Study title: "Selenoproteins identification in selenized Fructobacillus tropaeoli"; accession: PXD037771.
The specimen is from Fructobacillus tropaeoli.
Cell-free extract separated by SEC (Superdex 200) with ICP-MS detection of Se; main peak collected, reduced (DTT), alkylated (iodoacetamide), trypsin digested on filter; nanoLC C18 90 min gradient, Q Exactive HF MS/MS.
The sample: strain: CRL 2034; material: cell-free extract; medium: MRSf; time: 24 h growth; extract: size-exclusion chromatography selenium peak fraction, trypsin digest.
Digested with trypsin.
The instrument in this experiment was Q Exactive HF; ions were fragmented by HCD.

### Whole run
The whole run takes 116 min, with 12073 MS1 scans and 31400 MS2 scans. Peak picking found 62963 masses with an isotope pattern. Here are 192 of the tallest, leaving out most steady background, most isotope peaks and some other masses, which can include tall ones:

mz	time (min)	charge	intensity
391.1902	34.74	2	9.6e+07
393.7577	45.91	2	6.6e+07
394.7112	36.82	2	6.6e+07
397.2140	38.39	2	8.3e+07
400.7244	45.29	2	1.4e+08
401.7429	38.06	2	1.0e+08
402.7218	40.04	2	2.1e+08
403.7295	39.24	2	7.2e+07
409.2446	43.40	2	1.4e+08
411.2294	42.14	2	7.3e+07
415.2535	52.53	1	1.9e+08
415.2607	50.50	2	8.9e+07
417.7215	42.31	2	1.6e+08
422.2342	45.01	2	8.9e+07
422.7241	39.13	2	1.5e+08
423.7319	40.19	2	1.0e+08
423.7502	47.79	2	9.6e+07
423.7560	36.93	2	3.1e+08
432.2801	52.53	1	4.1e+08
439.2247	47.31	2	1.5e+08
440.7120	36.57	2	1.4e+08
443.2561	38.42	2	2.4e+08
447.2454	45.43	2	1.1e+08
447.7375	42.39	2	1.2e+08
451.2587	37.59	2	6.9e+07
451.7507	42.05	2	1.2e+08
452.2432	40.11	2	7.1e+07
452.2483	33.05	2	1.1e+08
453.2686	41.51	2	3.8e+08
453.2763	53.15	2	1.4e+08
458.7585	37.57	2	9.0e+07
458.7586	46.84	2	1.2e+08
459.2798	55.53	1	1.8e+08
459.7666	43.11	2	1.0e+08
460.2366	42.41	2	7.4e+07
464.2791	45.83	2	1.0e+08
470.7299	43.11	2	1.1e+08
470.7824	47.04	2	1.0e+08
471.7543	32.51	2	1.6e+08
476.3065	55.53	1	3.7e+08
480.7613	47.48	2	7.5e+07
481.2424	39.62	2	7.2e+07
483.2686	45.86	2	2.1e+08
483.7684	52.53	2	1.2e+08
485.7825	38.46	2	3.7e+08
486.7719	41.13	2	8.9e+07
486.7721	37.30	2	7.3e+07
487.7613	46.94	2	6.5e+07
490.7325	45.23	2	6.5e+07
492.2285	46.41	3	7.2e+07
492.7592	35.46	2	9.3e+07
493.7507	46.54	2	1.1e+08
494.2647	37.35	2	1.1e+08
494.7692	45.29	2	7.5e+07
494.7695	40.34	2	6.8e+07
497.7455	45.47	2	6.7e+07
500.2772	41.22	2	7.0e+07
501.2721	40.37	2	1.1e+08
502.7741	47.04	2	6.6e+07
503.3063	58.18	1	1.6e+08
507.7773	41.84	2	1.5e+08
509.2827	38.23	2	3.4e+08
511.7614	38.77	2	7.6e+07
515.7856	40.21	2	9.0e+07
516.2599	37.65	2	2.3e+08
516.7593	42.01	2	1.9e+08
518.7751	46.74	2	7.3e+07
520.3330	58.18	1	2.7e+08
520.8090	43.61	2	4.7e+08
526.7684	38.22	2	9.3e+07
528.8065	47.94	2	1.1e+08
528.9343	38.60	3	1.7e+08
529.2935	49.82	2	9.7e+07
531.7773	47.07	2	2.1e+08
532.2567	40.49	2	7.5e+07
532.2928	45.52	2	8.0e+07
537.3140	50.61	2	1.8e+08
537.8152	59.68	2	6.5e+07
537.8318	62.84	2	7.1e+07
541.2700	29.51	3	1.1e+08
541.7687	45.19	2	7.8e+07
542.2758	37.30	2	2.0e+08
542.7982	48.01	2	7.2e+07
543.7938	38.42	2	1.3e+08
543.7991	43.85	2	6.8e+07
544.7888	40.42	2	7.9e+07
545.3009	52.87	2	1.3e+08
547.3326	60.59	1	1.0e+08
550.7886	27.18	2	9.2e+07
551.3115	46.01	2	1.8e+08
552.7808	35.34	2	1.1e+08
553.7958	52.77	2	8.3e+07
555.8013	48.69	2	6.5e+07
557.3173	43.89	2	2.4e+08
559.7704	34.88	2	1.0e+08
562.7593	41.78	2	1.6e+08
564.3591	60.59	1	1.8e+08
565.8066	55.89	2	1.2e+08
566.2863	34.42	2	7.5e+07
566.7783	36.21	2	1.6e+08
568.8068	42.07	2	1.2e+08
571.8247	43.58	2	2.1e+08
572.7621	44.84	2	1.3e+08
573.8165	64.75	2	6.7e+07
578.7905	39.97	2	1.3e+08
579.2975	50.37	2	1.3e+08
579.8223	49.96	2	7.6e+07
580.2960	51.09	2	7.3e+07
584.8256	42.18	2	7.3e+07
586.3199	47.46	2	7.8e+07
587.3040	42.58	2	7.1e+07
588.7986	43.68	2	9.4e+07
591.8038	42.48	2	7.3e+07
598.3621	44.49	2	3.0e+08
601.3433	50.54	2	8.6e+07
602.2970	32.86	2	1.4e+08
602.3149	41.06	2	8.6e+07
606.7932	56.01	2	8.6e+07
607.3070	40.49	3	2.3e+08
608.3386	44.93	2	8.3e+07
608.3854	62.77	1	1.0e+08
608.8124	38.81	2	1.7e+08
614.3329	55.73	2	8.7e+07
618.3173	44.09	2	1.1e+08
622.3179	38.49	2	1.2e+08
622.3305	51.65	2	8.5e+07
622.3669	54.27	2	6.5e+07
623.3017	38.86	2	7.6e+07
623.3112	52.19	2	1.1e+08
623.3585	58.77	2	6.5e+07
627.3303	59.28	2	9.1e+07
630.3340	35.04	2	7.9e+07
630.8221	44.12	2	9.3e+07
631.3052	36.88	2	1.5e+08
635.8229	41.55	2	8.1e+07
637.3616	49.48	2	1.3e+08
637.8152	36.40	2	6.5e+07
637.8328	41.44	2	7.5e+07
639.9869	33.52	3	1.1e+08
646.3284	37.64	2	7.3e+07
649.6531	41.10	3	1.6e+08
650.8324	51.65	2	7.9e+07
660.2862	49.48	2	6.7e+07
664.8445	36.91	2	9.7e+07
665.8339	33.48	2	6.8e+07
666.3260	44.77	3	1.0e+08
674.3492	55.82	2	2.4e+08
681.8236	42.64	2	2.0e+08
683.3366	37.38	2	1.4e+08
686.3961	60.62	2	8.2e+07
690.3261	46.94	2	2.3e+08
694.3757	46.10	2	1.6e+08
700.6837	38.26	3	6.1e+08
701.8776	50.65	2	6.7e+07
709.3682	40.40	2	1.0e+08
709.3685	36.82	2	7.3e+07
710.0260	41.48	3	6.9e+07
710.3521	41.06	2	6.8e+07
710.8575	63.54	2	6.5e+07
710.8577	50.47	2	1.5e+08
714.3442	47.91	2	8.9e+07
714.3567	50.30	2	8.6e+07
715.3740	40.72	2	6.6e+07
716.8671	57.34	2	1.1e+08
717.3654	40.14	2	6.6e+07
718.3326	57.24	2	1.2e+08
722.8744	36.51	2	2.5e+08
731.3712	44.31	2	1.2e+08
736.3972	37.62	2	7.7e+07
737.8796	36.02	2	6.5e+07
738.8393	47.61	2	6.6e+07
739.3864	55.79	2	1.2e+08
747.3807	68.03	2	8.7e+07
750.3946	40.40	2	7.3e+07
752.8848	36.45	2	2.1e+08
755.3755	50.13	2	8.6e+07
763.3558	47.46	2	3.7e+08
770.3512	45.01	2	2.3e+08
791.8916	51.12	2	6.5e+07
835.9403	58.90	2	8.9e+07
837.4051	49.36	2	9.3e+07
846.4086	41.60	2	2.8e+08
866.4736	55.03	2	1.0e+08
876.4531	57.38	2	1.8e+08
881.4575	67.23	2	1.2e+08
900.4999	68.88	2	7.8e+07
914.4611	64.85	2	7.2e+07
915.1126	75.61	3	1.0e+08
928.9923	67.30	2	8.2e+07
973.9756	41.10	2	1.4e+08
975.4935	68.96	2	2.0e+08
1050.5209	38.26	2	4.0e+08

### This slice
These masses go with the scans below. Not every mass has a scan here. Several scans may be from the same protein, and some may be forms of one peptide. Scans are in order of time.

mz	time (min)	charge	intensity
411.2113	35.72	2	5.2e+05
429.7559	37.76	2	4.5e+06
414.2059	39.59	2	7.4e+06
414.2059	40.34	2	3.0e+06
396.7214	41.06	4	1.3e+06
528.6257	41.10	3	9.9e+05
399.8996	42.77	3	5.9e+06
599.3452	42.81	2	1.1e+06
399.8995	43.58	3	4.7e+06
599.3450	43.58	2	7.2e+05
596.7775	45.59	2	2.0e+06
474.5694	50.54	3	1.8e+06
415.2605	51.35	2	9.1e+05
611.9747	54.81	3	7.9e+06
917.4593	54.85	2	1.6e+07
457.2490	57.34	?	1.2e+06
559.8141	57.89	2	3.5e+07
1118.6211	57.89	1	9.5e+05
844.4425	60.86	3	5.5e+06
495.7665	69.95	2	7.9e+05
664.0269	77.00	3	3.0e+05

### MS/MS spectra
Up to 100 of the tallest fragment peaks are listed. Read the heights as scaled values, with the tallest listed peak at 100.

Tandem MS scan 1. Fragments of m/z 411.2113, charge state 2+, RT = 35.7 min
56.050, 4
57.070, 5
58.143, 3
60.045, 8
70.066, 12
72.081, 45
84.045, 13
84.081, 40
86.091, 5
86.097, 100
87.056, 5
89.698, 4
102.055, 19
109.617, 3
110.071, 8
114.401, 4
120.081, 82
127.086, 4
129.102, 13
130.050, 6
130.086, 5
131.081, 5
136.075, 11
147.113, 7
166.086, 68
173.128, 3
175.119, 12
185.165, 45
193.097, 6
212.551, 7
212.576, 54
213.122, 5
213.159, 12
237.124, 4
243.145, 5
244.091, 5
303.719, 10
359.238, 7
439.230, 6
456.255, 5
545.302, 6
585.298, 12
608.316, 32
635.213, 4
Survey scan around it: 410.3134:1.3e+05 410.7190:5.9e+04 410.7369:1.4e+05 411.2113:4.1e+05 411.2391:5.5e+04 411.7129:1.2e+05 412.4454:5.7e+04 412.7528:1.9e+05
Hits:
- KNVNEAF (prob. 90%)
From: Large ribosomal subunit protein uL22 (rplV, A0A3F3H3R2)
Peak annotations: 166.086 = y1 | 237.124 = y2 | 243.145 = b2 | 456.255 = b4 | 585.298 = b5 | 439.230 = b4-NH3 | 72.081 = imm V | 84.045 = imm E-H2O | 84.081 = imm K-NH3 | 87.056 = imm N | 102.055 = imm E | 120.081 = imm F

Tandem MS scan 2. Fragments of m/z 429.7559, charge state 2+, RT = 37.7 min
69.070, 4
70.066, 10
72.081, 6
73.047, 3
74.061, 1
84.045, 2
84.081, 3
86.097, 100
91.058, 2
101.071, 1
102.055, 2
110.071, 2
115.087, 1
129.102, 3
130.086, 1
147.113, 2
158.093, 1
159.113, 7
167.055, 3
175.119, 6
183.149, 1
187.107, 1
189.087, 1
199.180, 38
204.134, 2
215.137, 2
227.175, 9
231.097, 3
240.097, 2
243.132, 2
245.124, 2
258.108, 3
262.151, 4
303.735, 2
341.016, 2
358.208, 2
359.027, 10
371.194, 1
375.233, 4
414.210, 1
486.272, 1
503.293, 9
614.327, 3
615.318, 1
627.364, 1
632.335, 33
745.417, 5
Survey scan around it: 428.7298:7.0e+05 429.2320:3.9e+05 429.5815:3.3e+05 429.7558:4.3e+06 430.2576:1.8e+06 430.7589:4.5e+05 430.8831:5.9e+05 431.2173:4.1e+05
Hits:
- IIEQISR (prob. 99%)
From: Acetyltransferase, GNAT family (FTRO_0022210, A0A3F3H9F3)
Peak annotations: 175.119 = y1 | 262.151 = y2 | 375.233 = y3 | 503.293 = y4 | 632.335 = y5 | 745.417 = y6 | 227.175 = b2 | 158.093 = y1-NH3 | 245.124 = y2-NH3 | 358.208 = y3-NH3 | 614.327 = y5-H2O | 199.180 = a2 | 215.137 = IE-CO internal | 240.097 = EQ-H2O internal | 243.132 = IE internal | 258.108 = EQ internal | 371.194 = IEQ internal | 84.045 = imm E-H2O | 86.097 = imm L/I | 101.071 = imm Q | 102.055 = imm E

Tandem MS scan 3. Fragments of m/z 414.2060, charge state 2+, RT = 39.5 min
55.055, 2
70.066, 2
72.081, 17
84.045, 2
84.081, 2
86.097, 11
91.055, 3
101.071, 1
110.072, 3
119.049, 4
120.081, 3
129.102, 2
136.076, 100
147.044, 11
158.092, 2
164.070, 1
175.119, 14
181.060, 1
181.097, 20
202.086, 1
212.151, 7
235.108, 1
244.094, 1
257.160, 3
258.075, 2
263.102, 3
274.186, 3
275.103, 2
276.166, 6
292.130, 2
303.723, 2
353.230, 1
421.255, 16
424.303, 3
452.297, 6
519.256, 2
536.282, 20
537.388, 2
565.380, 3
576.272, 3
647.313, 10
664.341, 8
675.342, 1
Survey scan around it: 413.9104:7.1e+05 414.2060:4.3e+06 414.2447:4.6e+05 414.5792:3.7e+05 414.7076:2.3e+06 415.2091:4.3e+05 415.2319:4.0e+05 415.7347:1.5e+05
Hits:
- YVGAFDR (prob. 70%)
From: Acetyltransferase, GNAT family (FTRO_0022210, A0A3F3H9F3), if the peptide is right
Peak annotations: 175.119 = y1 | 664.341 = y6 | 158.092 = y1-NH3 | 647.313 = y6-NH3 | 235.108 = FD-CO internal | 263.102 = FD internal | 72.081 = imm V | 120.081 = imm F | 136.076 = imm Y
Likely also present: RPVVIVGQDTR (3+, m/z 413.91): 276.166 = y2 | 353.230 = b3 | 452.297 = b4 | 565.380 = b5 | 576.272 = y5 | 675.342 = y6

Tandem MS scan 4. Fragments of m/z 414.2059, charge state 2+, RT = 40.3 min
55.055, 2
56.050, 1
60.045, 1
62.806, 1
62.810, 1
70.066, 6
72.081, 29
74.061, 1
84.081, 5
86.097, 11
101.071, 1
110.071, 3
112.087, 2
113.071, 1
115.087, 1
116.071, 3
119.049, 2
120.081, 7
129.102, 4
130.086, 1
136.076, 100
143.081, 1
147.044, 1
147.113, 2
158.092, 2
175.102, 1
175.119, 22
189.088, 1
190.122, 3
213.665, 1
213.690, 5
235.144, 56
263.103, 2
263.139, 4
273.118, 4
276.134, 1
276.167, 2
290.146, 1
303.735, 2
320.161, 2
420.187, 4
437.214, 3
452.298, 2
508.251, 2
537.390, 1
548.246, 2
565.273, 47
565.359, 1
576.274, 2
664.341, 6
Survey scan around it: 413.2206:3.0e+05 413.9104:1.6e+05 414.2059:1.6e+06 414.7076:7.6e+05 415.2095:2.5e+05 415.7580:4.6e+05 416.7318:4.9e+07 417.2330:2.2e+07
Hits:
- YVGAFDR (prob. 99%)
From: Acetyltransferase, GNAT family (FTRO_0022210, A0A3F3H9F3)
Peak annotations: 175.119 = y1 | 290.146 = y2 | 437.214 = y3 | 508.251 = y4 | 565.273 = y5 | 664.341 = y6 | 263.139 = b2 | 320.161 = b3 | 158.092 = y1-NH3 | 273.118 = y2-NH3 | 420.187 = y3-NH3 | 548.246 = y5-NH3 | 235.144 = a2 | 263.103 = FD internal | 276.134 = GAF internal | 72.081 = imm V | 112.087 = imm R-NH3 | 120.081 = imm F | 136.076 = imm Y

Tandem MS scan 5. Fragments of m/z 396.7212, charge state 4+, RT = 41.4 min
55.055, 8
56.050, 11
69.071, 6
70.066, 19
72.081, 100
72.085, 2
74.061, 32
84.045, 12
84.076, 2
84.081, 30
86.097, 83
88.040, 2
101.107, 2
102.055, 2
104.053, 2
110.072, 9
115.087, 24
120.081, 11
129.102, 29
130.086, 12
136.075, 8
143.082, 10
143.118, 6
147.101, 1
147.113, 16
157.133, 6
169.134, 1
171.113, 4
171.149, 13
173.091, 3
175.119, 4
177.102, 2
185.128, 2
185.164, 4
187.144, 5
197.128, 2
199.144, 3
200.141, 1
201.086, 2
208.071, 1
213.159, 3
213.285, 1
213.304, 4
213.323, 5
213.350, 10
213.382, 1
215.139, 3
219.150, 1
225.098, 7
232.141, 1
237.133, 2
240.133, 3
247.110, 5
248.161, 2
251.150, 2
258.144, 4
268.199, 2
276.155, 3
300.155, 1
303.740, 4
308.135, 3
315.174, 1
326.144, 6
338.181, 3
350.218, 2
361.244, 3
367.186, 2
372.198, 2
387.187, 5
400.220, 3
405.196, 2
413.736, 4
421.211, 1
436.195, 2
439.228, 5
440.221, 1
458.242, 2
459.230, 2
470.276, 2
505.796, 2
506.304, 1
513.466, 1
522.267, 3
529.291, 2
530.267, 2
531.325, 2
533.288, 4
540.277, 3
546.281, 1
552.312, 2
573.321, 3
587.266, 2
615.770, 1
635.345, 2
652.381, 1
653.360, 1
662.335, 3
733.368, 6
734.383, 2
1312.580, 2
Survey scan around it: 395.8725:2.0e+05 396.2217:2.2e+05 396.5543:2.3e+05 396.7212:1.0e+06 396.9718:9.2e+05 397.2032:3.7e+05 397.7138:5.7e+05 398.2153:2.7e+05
Hits:
- TSHITIVVAEKEEK (prob. 99%)
From: Large ribosomal subunit protein uL22 (rplV, A0A3F3H3R2)
Peak annotations: 147.113 = y1 | 74.061 = y1++ | 276.155 = y2 | 405.196 = y3 | 533.288 = y4 | 662.335 = y5 | 733.368 = y6 | 367.186 = y6++ | 573.321 = y10++ | 326.144 = b3 | 439.228 = b4 | 540.277 = b5 | 653.360 = b6 | 129.102 = y1-H2O | 130.086 = y1-NH3 | 258.144 = y2-H2O | 387.187 = y3-H2O | 308.135 = b3-H2O | 421.211 = b4-H2O | 522.267 = b5-H2O | 635.345 = b6-H2O | 143.118 = VA-CO internal | 171.113 = VA internal | 171.149 = VV-CO internal | 173.091 = AE-CO internal | 185.164 = IV-CO internal | 187.144 = IT-CO internal | 197.128 = IT-H2O internal | 199.144 = VV internal | 201.086 = AE internal | 213.159 = IV internal | 215.139 = IT internal | 225.098 = SH internal | 251.150 = HI internal | 300.155 = VAE internal | 338.181 = SHI internal | 72.081 = imm V | 84.045 = imm E-H2O | 84.081 = imm K-NH3 | 86.097 = imm L/I | 101.107 = imm K | 102.055 = imm E | 110.072 = imm H

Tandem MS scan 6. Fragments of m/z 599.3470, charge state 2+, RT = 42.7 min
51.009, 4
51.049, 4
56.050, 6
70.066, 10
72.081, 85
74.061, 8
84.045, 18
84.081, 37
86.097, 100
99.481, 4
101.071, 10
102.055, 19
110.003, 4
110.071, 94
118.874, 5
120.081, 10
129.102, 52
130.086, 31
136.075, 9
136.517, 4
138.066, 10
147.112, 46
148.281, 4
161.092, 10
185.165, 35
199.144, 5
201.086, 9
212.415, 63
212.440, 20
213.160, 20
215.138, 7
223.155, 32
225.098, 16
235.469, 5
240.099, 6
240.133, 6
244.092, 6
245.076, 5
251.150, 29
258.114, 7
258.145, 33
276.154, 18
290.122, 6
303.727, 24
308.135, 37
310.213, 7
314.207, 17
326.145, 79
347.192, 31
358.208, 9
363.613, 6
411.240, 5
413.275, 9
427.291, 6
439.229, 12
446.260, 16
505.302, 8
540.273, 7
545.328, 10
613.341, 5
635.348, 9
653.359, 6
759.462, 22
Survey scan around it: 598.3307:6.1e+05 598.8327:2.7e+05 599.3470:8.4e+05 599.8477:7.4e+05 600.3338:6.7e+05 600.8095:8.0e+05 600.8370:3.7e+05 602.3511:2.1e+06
Against scan 5, the neutral mass is about 386.18 Da lighter. Recurring here: that scan's b3, b4, b5, b6, y1 and y2. Shifted by that mass: that scan's y6 to 347.192 (y3 here).
Hits:
- TSHITIVVAEK (prob. 99%)
From: Large ribosomal subunit protein uL22 (rplV, A0A3F3H3R2)
Peak annotations: 147.112 = y1 | 276.154 = y2 | 347.192 = y3 | 446.260 = y4 | 545.328 = y5 | 759.462 = y7 | 505.302 = y9++ | 326.145 = b3 | 439.229 = b4 | 540.273 = b5 | 653.359 = b6 | 129.102 = y1-H2O | 130.086 = y1-NH3 | 258.145 = y2-H2O | 308.135 = b3-H2O | 635.348 = b6-H2O | 74.061 = a1 | 161.092 = a2 | 185.165 = IV-CO internal | 199.144 = VV internal | 201.086 = AE internal | 213.160 = IV internal | 215.138 = IT internal | 223.155 = HI-CO internal | 225.098 = SH internal | 251.150 = HI internal | 314.207 = TIV internal | 413.275 = TIVV internal | 427.291 = ITIV internal | 72.081 = imm V | 84.045 = imm E-H2O | 84.081 = imm K-NH3 | 86.097 = imm L/I | 102.055 = imm E | 110.071 = imm H

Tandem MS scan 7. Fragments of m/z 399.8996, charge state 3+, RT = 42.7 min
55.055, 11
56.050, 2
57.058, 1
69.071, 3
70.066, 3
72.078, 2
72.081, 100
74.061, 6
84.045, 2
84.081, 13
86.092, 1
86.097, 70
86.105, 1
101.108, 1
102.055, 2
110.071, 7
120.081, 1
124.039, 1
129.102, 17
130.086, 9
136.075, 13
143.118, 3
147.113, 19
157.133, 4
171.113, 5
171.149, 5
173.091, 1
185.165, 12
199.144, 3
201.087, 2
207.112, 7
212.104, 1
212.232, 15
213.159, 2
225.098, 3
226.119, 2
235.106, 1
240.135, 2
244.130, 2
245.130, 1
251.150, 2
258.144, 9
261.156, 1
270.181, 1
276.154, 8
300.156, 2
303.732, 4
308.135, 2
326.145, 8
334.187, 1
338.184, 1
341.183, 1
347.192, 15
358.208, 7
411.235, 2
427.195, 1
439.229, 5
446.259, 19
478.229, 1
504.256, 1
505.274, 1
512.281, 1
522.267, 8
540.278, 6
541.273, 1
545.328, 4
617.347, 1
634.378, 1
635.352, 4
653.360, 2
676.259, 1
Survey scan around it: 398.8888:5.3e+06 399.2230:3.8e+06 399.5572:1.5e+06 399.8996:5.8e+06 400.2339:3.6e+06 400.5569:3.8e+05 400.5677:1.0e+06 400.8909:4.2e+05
The same neutral mass as scan 6, in a different charge state and at about the same time. Recurring here: scan 6's b4, b5, b6, y1, y2, y3, y4 and y5.
Hits:
- TSHITIVVAEK (prob. 99%)
From: Large ribosomal subunit protein uL22 (rplV, A0A3F3H3R2)
Peak annotations: 147.113 = y1 | 74.061 = y1++ | 276.154 = y2 | 347.192 = y3 | 446.259 = y4 | 545.328 = y5 | 326.145 = b3 | 439.229 = b4 | 540.278 = b5 | 653.360 = b6 | 129.102 = y1-H2O | 130.086 = y1-NH3 | 258.144 = y2-H2O | 308.135 = b3-H2O | 522.267 = b5-H2O | 635.352 = b6-H2O | 411.235 = a4 | 512.281 = a5 | 143.118 = VA-CO internal | 171.113 = VA internal | 171.149 = VV-CO internal | 173.091 = AE-CO internal | 185.165 = IV-CO internal | 199.144 = VV internal | 201.087 = AE internal | 213.159 = IV internal | 225.098 = SH internal | 251.150 = HI internal | 270.181 = VVA internal | 300.156 = VAE internal | 338.184 = SHI internal | 72.081 = imm V | 84.045 = imm E-H2O | 84.081 = imm K-NH3 | 86.097 = imm L/I | 101.108 = imm K | 102.055 = imm E | 110.071 = imm H

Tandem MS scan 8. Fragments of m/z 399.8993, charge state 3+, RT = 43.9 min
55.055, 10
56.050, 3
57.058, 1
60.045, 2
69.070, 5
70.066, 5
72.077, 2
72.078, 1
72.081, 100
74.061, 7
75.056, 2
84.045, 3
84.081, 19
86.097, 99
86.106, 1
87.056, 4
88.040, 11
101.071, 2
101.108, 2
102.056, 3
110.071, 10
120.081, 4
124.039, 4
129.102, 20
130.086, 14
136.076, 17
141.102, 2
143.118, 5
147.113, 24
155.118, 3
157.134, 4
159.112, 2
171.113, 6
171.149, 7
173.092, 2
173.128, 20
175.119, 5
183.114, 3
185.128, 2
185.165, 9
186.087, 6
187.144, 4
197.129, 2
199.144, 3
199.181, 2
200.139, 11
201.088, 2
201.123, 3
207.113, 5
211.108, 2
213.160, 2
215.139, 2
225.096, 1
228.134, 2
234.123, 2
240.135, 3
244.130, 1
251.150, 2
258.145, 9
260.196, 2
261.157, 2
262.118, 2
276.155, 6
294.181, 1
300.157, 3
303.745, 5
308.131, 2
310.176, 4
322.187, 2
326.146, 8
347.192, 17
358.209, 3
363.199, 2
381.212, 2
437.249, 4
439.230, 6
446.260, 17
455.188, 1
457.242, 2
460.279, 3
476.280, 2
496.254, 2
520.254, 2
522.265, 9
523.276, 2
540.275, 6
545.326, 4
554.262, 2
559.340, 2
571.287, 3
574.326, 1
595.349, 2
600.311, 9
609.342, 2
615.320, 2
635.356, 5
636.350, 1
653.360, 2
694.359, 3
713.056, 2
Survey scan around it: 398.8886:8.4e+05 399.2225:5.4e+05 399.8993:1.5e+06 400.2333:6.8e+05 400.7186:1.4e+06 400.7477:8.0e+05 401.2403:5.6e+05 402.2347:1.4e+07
The same precursor as scan 7. Shared peaks include that scan's b5, b6, y1, y1++, y2, y3, y4 and y5.
Hits:
- TSHITIVVAEK (prob. 99%)
From: Large ribosomal subunit protein uL22 (rplV, A0A3F3H3R2)
Peak annotations: 147.113 = y1 | 74.061 = y1++ | 276.155 = y2 | 347.192 = y3 | 446.260 = y4 | 545.326 = y5 | 326.146 = b3 | 439.230 = b4 | 540.275 = b5 | 653.360 = b6 | 129.102 = y1-H2O | 130.086 = y1-NH3 | 258.145 = y2-H2O | 308.131 = b3-H2O | 522.265 = b5-H2O | 635.356 = b6-H2O | 143.118 = VA-CO internal | 171.113 = VA internal | 171.149 = VV-CO internal | 173.092 = AE-CO internal | 185.165 = IV-CO internal | 187.144 = IT-CO internal | 197.129 = IT-H2O internal | 199.144 = VV internal | 201.088 = AE internal | 213.160 = IV internal | 215.139 = IT internal | 225.096 = SH internal | 251.150 = HI internal | 300.157 = VAE internal | 60.045 = imm S | 72.081 = imm V | 84.045 = imm E-H2O | 84.081 = imm K-NH3 | 86.097 = imm L/I | 101.108 = imm K | 102.056 = imm E | 110.071 = imm H

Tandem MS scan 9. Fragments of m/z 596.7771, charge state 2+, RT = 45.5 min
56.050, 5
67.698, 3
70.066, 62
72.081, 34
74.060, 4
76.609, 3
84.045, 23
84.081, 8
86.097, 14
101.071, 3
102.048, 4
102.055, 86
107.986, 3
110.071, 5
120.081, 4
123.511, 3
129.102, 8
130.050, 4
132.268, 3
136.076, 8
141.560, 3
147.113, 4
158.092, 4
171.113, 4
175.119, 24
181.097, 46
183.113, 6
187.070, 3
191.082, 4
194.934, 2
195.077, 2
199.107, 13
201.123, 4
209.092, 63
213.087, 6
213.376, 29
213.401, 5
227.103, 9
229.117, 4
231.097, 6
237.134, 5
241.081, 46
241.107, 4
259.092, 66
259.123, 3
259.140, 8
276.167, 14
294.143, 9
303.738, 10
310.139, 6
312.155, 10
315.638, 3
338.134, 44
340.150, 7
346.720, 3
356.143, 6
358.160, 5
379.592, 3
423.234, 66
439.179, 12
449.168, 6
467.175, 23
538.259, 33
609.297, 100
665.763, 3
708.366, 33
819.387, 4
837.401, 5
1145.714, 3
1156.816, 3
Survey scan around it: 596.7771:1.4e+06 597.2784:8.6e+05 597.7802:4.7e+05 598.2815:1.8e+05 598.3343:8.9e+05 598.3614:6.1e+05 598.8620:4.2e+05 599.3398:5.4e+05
Hits:
- EPEEVADFTR (prob. 99%)
From: Glutamate racemase (murI, A0A3F3GZ76)
Peak annotations: 175.119 = y1 | 276.167 = y2 | 423.234 = y3 | 538.259 = y4 | 609.297 = y5 | 708.366 = y6 | 837.401 = y7 | 227.103 = b2 | 356.143 = b3 | 158.092 = y1-NH3 | 259.140 = y2-NH3 | 819.387 = y7-H2O | 209.092 = b2-H2O | 338.134 = b3-H2O | 467.175 = b4-H2O | 102.055 = a1 | 199.107 = a2 | 171.113 = VA internal | 187.070 = AD internal | 201.123 = EV-CO internal | 229.117 = EV internal | 231.097 = EE-CO internal | 241.081 = EE-H2O internal | 259.092 = EE internal | 340.150 = EEV-H2O internal | 358.160 = EEV internal | 70.066 = imm P | 72.081 = imm V | 74.060 = imm T | 84.045 = imm E-H2O | 120.081 = imm F

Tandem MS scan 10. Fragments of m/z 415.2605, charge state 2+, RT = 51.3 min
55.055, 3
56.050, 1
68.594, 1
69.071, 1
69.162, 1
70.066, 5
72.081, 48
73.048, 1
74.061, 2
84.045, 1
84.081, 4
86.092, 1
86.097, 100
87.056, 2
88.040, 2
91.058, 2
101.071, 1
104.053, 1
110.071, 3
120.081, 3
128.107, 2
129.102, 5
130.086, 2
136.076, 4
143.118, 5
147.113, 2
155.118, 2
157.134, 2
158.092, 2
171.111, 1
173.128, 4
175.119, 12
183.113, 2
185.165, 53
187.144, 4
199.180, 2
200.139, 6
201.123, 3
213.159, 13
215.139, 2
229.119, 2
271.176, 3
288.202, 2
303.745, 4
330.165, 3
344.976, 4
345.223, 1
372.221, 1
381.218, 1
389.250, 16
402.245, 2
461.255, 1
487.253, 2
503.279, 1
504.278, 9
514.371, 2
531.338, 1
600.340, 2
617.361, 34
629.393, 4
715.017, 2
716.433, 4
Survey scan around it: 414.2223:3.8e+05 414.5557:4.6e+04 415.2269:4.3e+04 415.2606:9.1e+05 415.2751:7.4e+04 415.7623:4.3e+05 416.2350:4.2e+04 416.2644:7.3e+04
Hits:
- LVLDTIR (prob. 99%)
From: Large ribosomal subunit protein uL22 (rplV, A0A3F3H3R2)
Peak annotations: 175.119 = y1 | 288.202 = y2 | 389.250 = y3 | 504.278 = y4 | 617.361 = y5 | 716.433 = y6 | 213.159 = b2 | 158.092 = y1-NH3 | 271.176 = y2-NH3 | 372.221 = y3-NH3 | 487.253 = y4-NH3 | 600.340 = y5-NH3 | 185.165 = a2 | 187.144 = TI-CO internal | 201.123 = LD-CO internal | 215.139 = TI internal | 229.119 = LD internal | 330.165 = LDT internal | 72.081 = imm V | 74.061 = imm T | 86.097 = imm L/I | 88.040 = imm D

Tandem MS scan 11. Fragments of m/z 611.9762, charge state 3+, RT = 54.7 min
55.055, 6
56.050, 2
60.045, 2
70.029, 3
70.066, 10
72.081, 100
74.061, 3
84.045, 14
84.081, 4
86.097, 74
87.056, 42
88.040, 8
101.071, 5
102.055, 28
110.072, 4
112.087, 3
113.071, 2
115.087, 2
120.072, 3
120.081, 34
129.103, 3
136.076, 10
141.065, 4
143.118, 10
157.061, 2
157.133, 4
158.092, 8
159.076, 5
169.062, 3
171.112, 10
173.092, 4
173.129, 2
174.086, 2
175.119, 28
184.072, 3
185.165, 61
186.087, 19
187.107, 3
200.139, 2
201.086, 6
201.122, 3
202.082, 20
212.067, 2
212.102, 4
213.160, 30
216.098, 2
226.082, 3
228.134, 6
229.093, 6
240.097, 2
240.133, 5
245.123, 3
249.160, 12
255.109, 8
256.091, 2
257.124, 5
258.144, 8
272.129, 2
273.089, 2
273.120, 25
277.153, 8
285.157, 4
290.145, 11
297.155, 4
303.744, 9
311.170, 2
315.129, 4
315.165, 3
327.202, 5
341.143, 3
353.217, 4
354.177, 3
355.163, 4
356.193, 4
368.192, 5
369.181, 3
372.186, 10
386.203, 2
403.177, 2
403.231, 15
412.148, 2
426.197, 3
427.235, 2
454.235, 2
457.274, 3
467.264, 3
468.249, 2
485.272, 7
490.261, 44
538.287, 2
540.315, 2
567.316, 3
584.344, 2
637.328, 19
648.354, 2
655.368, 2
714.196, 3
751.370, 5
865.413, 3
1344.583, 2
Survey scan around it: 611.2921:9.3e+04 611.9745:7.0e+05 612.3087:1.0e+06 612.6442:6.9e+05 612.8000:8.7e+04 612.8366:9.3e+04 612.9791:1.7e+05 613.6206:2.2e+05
Hits:
- VLNSAVANAENNFSLDR (prob. 99%)
From: Large ribosomal subunit protein uL22 (rplV, A0A3F3H3R2)
Peak annotations: 175.119 = y1 | 290.145 = y2 | 403.231 = y3 | 490.261 = y4 | 637.328 = y5 | 751.370 = y6 | 865.413 = y7 | 213.160 = b2 | 327.202 = b3 | 485.272 = b5 | 584.344 = b6 | 655.368 = b7 | 158.092 = y1-NH3 | 273.120 = y2-NH3 | 386.203 = y3-NH3 | 467.264 = b5-H2O | 468.249 = b5-NH3 | 567.316 = b6-NH3 | 185.165 = a2 | 457.274 = a5 | 141.065 = SA-H2O internal | 143.118 = AV-CO internal | 159.076 = SA internal | 171.112 = AV internal | 173.092 = AE-CO internal | 173.129 = SL-CO internal | 174.086 = NS-CO internal | 184.072 = NS-H2O internal | 186.087 = AN internal | 200.139 = LN-CO internal | 201.086 = AE internal | 201.122 = SL internal | 202.082 = NS internal | 228.134 = LN internal | 229.093 = NN internal | 240.133 = SAV-H2O internal | 257.124 = ANA internal | 258.144 = SAV internal | 285.157 = VAN internal | 297.155 = LNS-H2O internal | 315.129 = NAE internal | 315.165 = LNS internal | 356.193 = AVAN internal | 372.186 = NSAV internal | 60.045 = imm S | 72.081 = imm V | 84.045 = imm E-H2O | 86.097 = imm L/I | 87.056 = imm N | 88.040 = imm D | 102.055 = imm E | 112.087 = imm R-NH3 | 120.081 = imm F

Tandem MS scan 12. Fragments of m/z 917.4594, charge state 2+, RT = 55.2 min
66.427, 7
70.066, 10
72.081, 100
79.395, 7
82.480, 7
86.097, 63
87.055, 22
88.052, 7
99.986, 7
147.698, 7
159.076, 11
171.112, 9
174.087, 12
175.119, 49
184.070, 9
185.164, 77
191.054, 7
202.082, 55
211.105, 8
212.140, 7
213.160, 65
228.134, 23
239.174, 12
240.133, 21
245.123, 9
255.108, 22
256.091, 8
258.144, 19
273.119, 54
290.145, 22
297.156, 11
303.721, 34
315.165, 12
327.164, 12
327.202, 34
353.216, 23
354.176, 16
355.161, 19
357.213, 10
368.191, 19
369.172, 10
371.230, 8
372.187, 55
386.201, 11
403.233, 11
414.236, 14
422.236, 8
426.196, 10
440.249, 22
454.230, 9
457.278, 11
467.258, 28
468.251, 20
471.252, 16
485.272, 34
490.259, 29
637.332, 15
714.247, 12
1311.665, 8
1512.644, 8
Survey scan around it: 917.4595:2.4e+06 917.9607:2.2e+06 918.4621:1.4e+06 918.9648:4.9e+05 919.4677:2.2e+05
Same neutral mass as scan 11, at another charge and at about the same time. Shared peaks include that scan's b2, b3, b5, y1, y2, y3, y4 and y5.
Hits:
- VLNSAVANAENNFSLDR (prob. 99%)
From: Large ribosomal subunit protein uL22 (rplV, A0A3F3H3R2)
Peak annotations: 175.119 = y1 | 290.145 = y2 | 403.233 = y3 | 490.259 = y4 | 637.332 = y5 | 213.160 = b2 | 327.202 = b3 | 414.236 = b4 | 485.272 = b5 | 273.119 = y2-NH3 | 386.201 = y3-NH3 | 467.258 = b5-H2O | 185.164 = a2 | 457.278 = a5 | 159.076 = SA internal | 171.112 = AV internal | 174.087 = NS-CO internal | 184.070 = NS-H2O internal | 202.082 = NS internal | 228.134 = LN internal | 240.133 = SAV-H2O internal | 258.144 = SAV internal | 297.156 = LNS-H2O internal | 315.165 = LNS internal | 372.187 = NSAV internal | 72.081 = imm V | 86.097 = imm L/I | 87.055 = imm N

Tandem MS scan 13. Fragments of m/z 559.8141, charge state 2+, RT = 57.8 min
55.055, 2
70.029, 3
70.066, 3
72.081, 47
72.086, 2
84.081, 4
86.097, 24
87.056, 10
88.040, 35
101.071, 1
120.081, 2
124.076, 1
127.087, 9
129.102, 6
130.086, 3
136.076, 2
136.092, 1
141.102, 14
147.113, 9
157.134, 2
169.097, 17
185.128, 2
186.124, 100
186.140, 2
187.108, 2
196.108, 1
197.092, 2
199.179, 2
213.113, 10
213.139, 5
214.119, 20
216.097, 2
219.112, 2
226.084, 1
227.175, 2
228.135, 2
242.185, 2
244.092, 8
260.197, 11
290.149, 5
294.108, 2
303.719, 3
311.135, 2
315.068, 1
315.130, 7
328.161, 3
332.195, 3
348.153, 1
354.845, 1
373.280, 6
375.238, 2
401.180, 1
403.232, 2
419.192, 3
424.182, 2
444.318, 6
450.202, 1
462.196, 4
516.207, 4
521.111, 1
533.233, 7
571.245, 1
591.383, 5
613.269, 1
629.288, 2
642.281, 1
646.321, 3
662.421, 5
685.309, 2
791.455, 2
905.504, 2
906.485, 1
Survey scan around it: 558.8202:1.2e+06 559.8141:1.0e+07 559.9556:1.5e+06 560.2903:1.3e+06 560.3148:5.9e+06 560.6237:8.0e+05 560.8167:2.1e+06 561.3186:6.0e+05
Hits:
- NVNEAFAILK (prob. 99%)
From: Large ribosomal subunit protein uL22 (rplV, A0A3F3H3R2)
Peak annotations: 147.113 = y1 | 260.197 = y2 | 373.280 = y3 | 444.318 = y4 | 591.383 = y5 | 662.421 = y6 | 791.455 = y7 | 905.504 = y8 | 214.119 = b2 | 328.161 = b3 | 129.102 = y1-H2O | 130.086 = y1-NH3 | 242.185 = y2-H2O | 196.108 = b2-H2O | 197.092 = b2-NH3 | 311.135 = b3-NH3 | 87.056 = a1 | 186.124 = a2 | 157.134 = AI-CO internal | 185.128 = AI internal | 199.179 = IL-CO internal | 216.097 = NE-CO internal | 219.112 = AF internal | 226.084 = NE-H2O internal | 227.175 = IL internal | 244.092 = NE internal | 290.149 = AFA internal | 315.130 = NEA internal | 332.195 = FAI internal | 348.153 = EAF internal | 403.232 = AFAI internal | 419.192 = EAFA internal | 462.196 = NEAF internal | 72.081 = imm V | 84.081 = imm K-NH3 | 86.097 = imm L/I | 120.081 = imm F

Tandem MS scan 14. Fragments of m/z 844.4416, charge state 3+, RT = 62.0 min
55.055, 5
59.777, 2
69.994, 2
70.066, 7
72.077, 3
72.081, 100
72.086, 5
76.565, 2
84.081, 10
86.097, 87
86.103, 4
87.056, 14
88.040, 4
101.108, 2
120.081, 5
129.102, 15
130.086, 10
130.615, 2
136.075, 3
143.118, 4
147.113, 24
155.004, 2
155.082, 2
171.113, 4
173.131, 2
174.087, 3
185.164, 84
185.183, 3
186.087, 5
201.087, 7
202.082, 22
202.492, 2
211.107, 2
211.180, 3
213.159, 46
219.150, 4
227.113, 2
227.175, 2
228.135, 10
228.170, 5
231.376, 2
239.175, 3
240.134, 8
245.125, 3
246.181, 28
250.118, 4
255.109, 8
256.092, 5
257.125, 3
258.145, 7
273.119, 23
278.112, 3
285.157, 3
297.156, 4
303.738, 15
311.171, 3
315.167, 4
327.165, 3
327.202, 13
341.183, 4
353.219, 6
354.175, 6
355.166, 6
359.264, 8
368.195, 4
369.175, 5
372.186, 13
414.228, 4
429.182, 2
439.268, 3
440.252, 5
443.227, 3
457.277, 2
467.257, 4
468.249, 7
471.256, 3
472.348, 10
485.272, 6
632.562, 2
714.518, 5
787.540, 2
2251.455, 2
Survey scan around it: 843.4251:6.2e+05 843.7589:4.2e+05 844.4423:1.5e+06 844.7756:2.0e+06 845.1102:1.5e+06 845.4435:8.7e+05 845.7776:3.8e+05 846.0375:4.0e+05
Compared with scan 11, this peptide measures about 697.40 Da heavier. Shared peaks include scan 11's b2, b3 and b5.
Hits:
- VLNSAVANAENNFSLDREDLIVK (prob. 90%)
From: Large ribosomal subunit protein uL22 (rplV, A0A3F3H3R2)
Peak annotations: 147.113 = y1 | 246.181 = y2 | 359.264 = y3 | 472.348 = y4 | 213.159 = b2 | 327.202 = b3 | 485.272 = b5 | 129.102 = y1-H2O | 130.086 = y1-NH3 | 228.170 = y2-H2O | 467.257 = b5-H2O | 468.249 = b5-NH3 | 185.164 = a2 | 457.277 = a5 | 143.118 = AV-CO internal | 171.113 = AV internal | 174.087 = NS-CO internal | 186.087 = AN internal | 201.087 = AE internal | 202.082 = NS internal | 227.175 = LI internal | 228.135 = LN internal | 240.134 = SAV-H2O internal | 255.109 = NSA-H2O internal | 257.125 = ANA internal | 258.145 = SAV internal | 273.119 = NSA internal | 285.157 = VAN internal | 297.156 = LNS-H2O internal | 315.167 = LNS internal | 372.186 = NSAV internal | 72.081 = imm V | 84.081 = imm K-NH3 | 86.097 = imm L/I | 87.056 = imm N | 88.040 = imm D | 101.108 = imm K | 120.081 = imm F

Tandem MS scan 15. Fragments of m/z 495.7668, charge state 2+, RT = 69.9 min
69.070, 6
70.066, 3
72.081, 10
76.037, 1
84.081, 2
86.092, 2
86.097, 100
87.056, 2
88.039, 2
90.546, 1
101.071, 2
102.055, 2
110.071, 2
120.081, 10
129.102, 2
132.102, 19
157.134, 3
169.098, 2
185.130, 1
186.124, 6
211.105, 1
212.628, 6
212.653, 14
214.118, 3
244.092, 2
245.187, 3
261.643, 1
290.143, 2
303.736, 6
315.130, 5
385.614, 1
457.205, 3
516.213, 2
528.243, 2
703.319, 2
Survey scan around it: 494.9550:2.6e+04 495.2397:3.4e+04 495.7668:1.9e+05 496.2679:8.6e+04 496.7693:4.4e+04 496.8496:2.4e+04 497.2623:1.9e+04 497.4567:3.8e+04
Relative to scan 13, the neutral mass is about 128.09 Da lighter. The peaks in common include scan 13's b2. Shifted by that mass: scan 13's y2 to 132.102 (y1 here), y3 to 245.187 (y2 here).
Hits:
- NVNEAFAIL (prob. 98%)
From: Large ribosomal subunit protein uL22 (rplV, A0A3F3H3R2)
Peak annotations: 132.102 = y1 | 245.187 = y2 | 214.118 = b2 | 457.205 = b4 | 528.243 = b5 | 87.056 = a1 | 186.124 = a2 | 157.134 = AI-CO internal | 185.130 = AI internal | 244.092 = NE internal | 315.130 = NEA internal | 72.081 = imm V | 86.097 = imm L/I | 102.055 = imm E | 120.081 = imm F

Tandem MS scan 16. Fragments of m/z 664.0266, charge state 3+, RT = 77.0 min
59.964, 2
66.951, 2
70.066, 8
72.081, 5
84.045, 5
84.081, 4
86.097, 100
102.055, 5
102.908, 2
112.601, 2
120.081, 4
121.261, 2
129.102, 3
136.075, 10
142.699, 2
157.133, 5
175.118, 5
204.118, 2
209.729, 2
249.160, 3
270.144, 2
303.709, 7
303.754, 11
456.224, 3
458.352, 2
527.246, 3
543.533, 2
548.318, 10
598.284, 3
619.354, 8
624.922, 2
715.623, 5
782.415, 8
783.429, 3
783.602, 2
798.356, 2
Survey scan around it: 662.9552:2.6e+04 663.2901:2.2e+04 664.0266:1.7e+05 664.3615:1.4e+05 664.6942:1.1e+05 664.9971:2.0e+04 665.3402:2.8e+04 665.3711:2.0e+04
Hits:
- PATAADAAELLAIYAPYIR (prob. 90%)
From: Acetyltransferase, GNAT family (FTRO_0022210, A0A3F3H9F3)
Peak annotations: 175.118 = y1 | 548.318 = y4 | 619.354 = y5 | 782.415 = y6 | 270.144 = b3 | 527.246 = b6 | 598.284 = b7 | 798.356 = b9 | 70.066 = imm P | 84.045 = imm E-H2O | 86.097 = imm L/I | 102.055 = imm E | 136.075 = imm Y

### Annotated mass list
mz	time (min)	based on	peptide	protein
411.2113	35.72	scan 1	KNVNEAF	rplV
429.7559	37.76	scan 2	IIEQISR	Acetyltransferase, GNAT family (A0A3F3H9F3)
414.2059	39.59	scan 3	YVGAFDR (uncertain)	Acetyltransferase, GNAT family (A0A3F3H9F3), if the peptide is right
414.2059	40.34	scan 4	YVGAFDR	Acetyltransferase, GNAT family (A0A3F3H9F3)
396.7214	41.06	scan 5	TSHITIVVAEKEEK	rplV
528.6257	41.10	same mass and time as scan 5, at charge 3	TSHITIVVAEKEEK	rplV
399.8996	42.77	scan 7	TSHITIVVAEK	rplV
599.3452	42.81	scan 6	TSHITIVVAEK	rplV
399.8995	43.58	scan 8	TSHITIVVAEK	rplV
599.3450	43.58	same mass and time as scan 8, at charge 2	TSHITIVVAEK	rplV
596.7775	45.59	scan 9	EPEEVADFTR	murI
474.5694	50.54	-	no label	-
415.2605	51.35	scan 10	LVLDTIR	rplV
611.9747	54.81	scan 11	VLNSAVANAENNFSLDR	rplV
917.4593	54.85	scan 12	VLNSAVANAENNFSLDR	rplV
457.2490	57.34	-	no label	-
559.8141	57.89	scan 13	NVNEAFAILK	rplV
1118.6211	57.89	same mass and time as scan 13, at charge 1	NVNEAFAILK	rplV
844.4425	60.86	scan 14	VLNSAVANAENNFSLDREDLIVK	rplV
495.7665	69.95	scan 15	NVNEAFAIL	rplV
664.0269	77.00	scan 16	PATAADAAELLAIYAPYIR	Acetyltransferase, GNAT family (A0A3F3H9F3)

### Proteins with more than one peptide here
- Scans 1, 5, 6, 7, 8, 10, 11, 12, 13, 14 and 15: 8 peptides of Large ribosomal subunit protein uL22 (rplV, A0A3F3H3R2). These scans cover residues 24-30, 32-42, 55-77 and 105-118 of its 118 residues.
- Scans 2, 4 and 16: 3 peptides of Acetyltransferase, GNAT family (FTRO_0022210, A0A3F3H9F3). These scans cover residues 10-28, 107-113 and 149-155 of its 198 residues. Scan 3 may belong here too.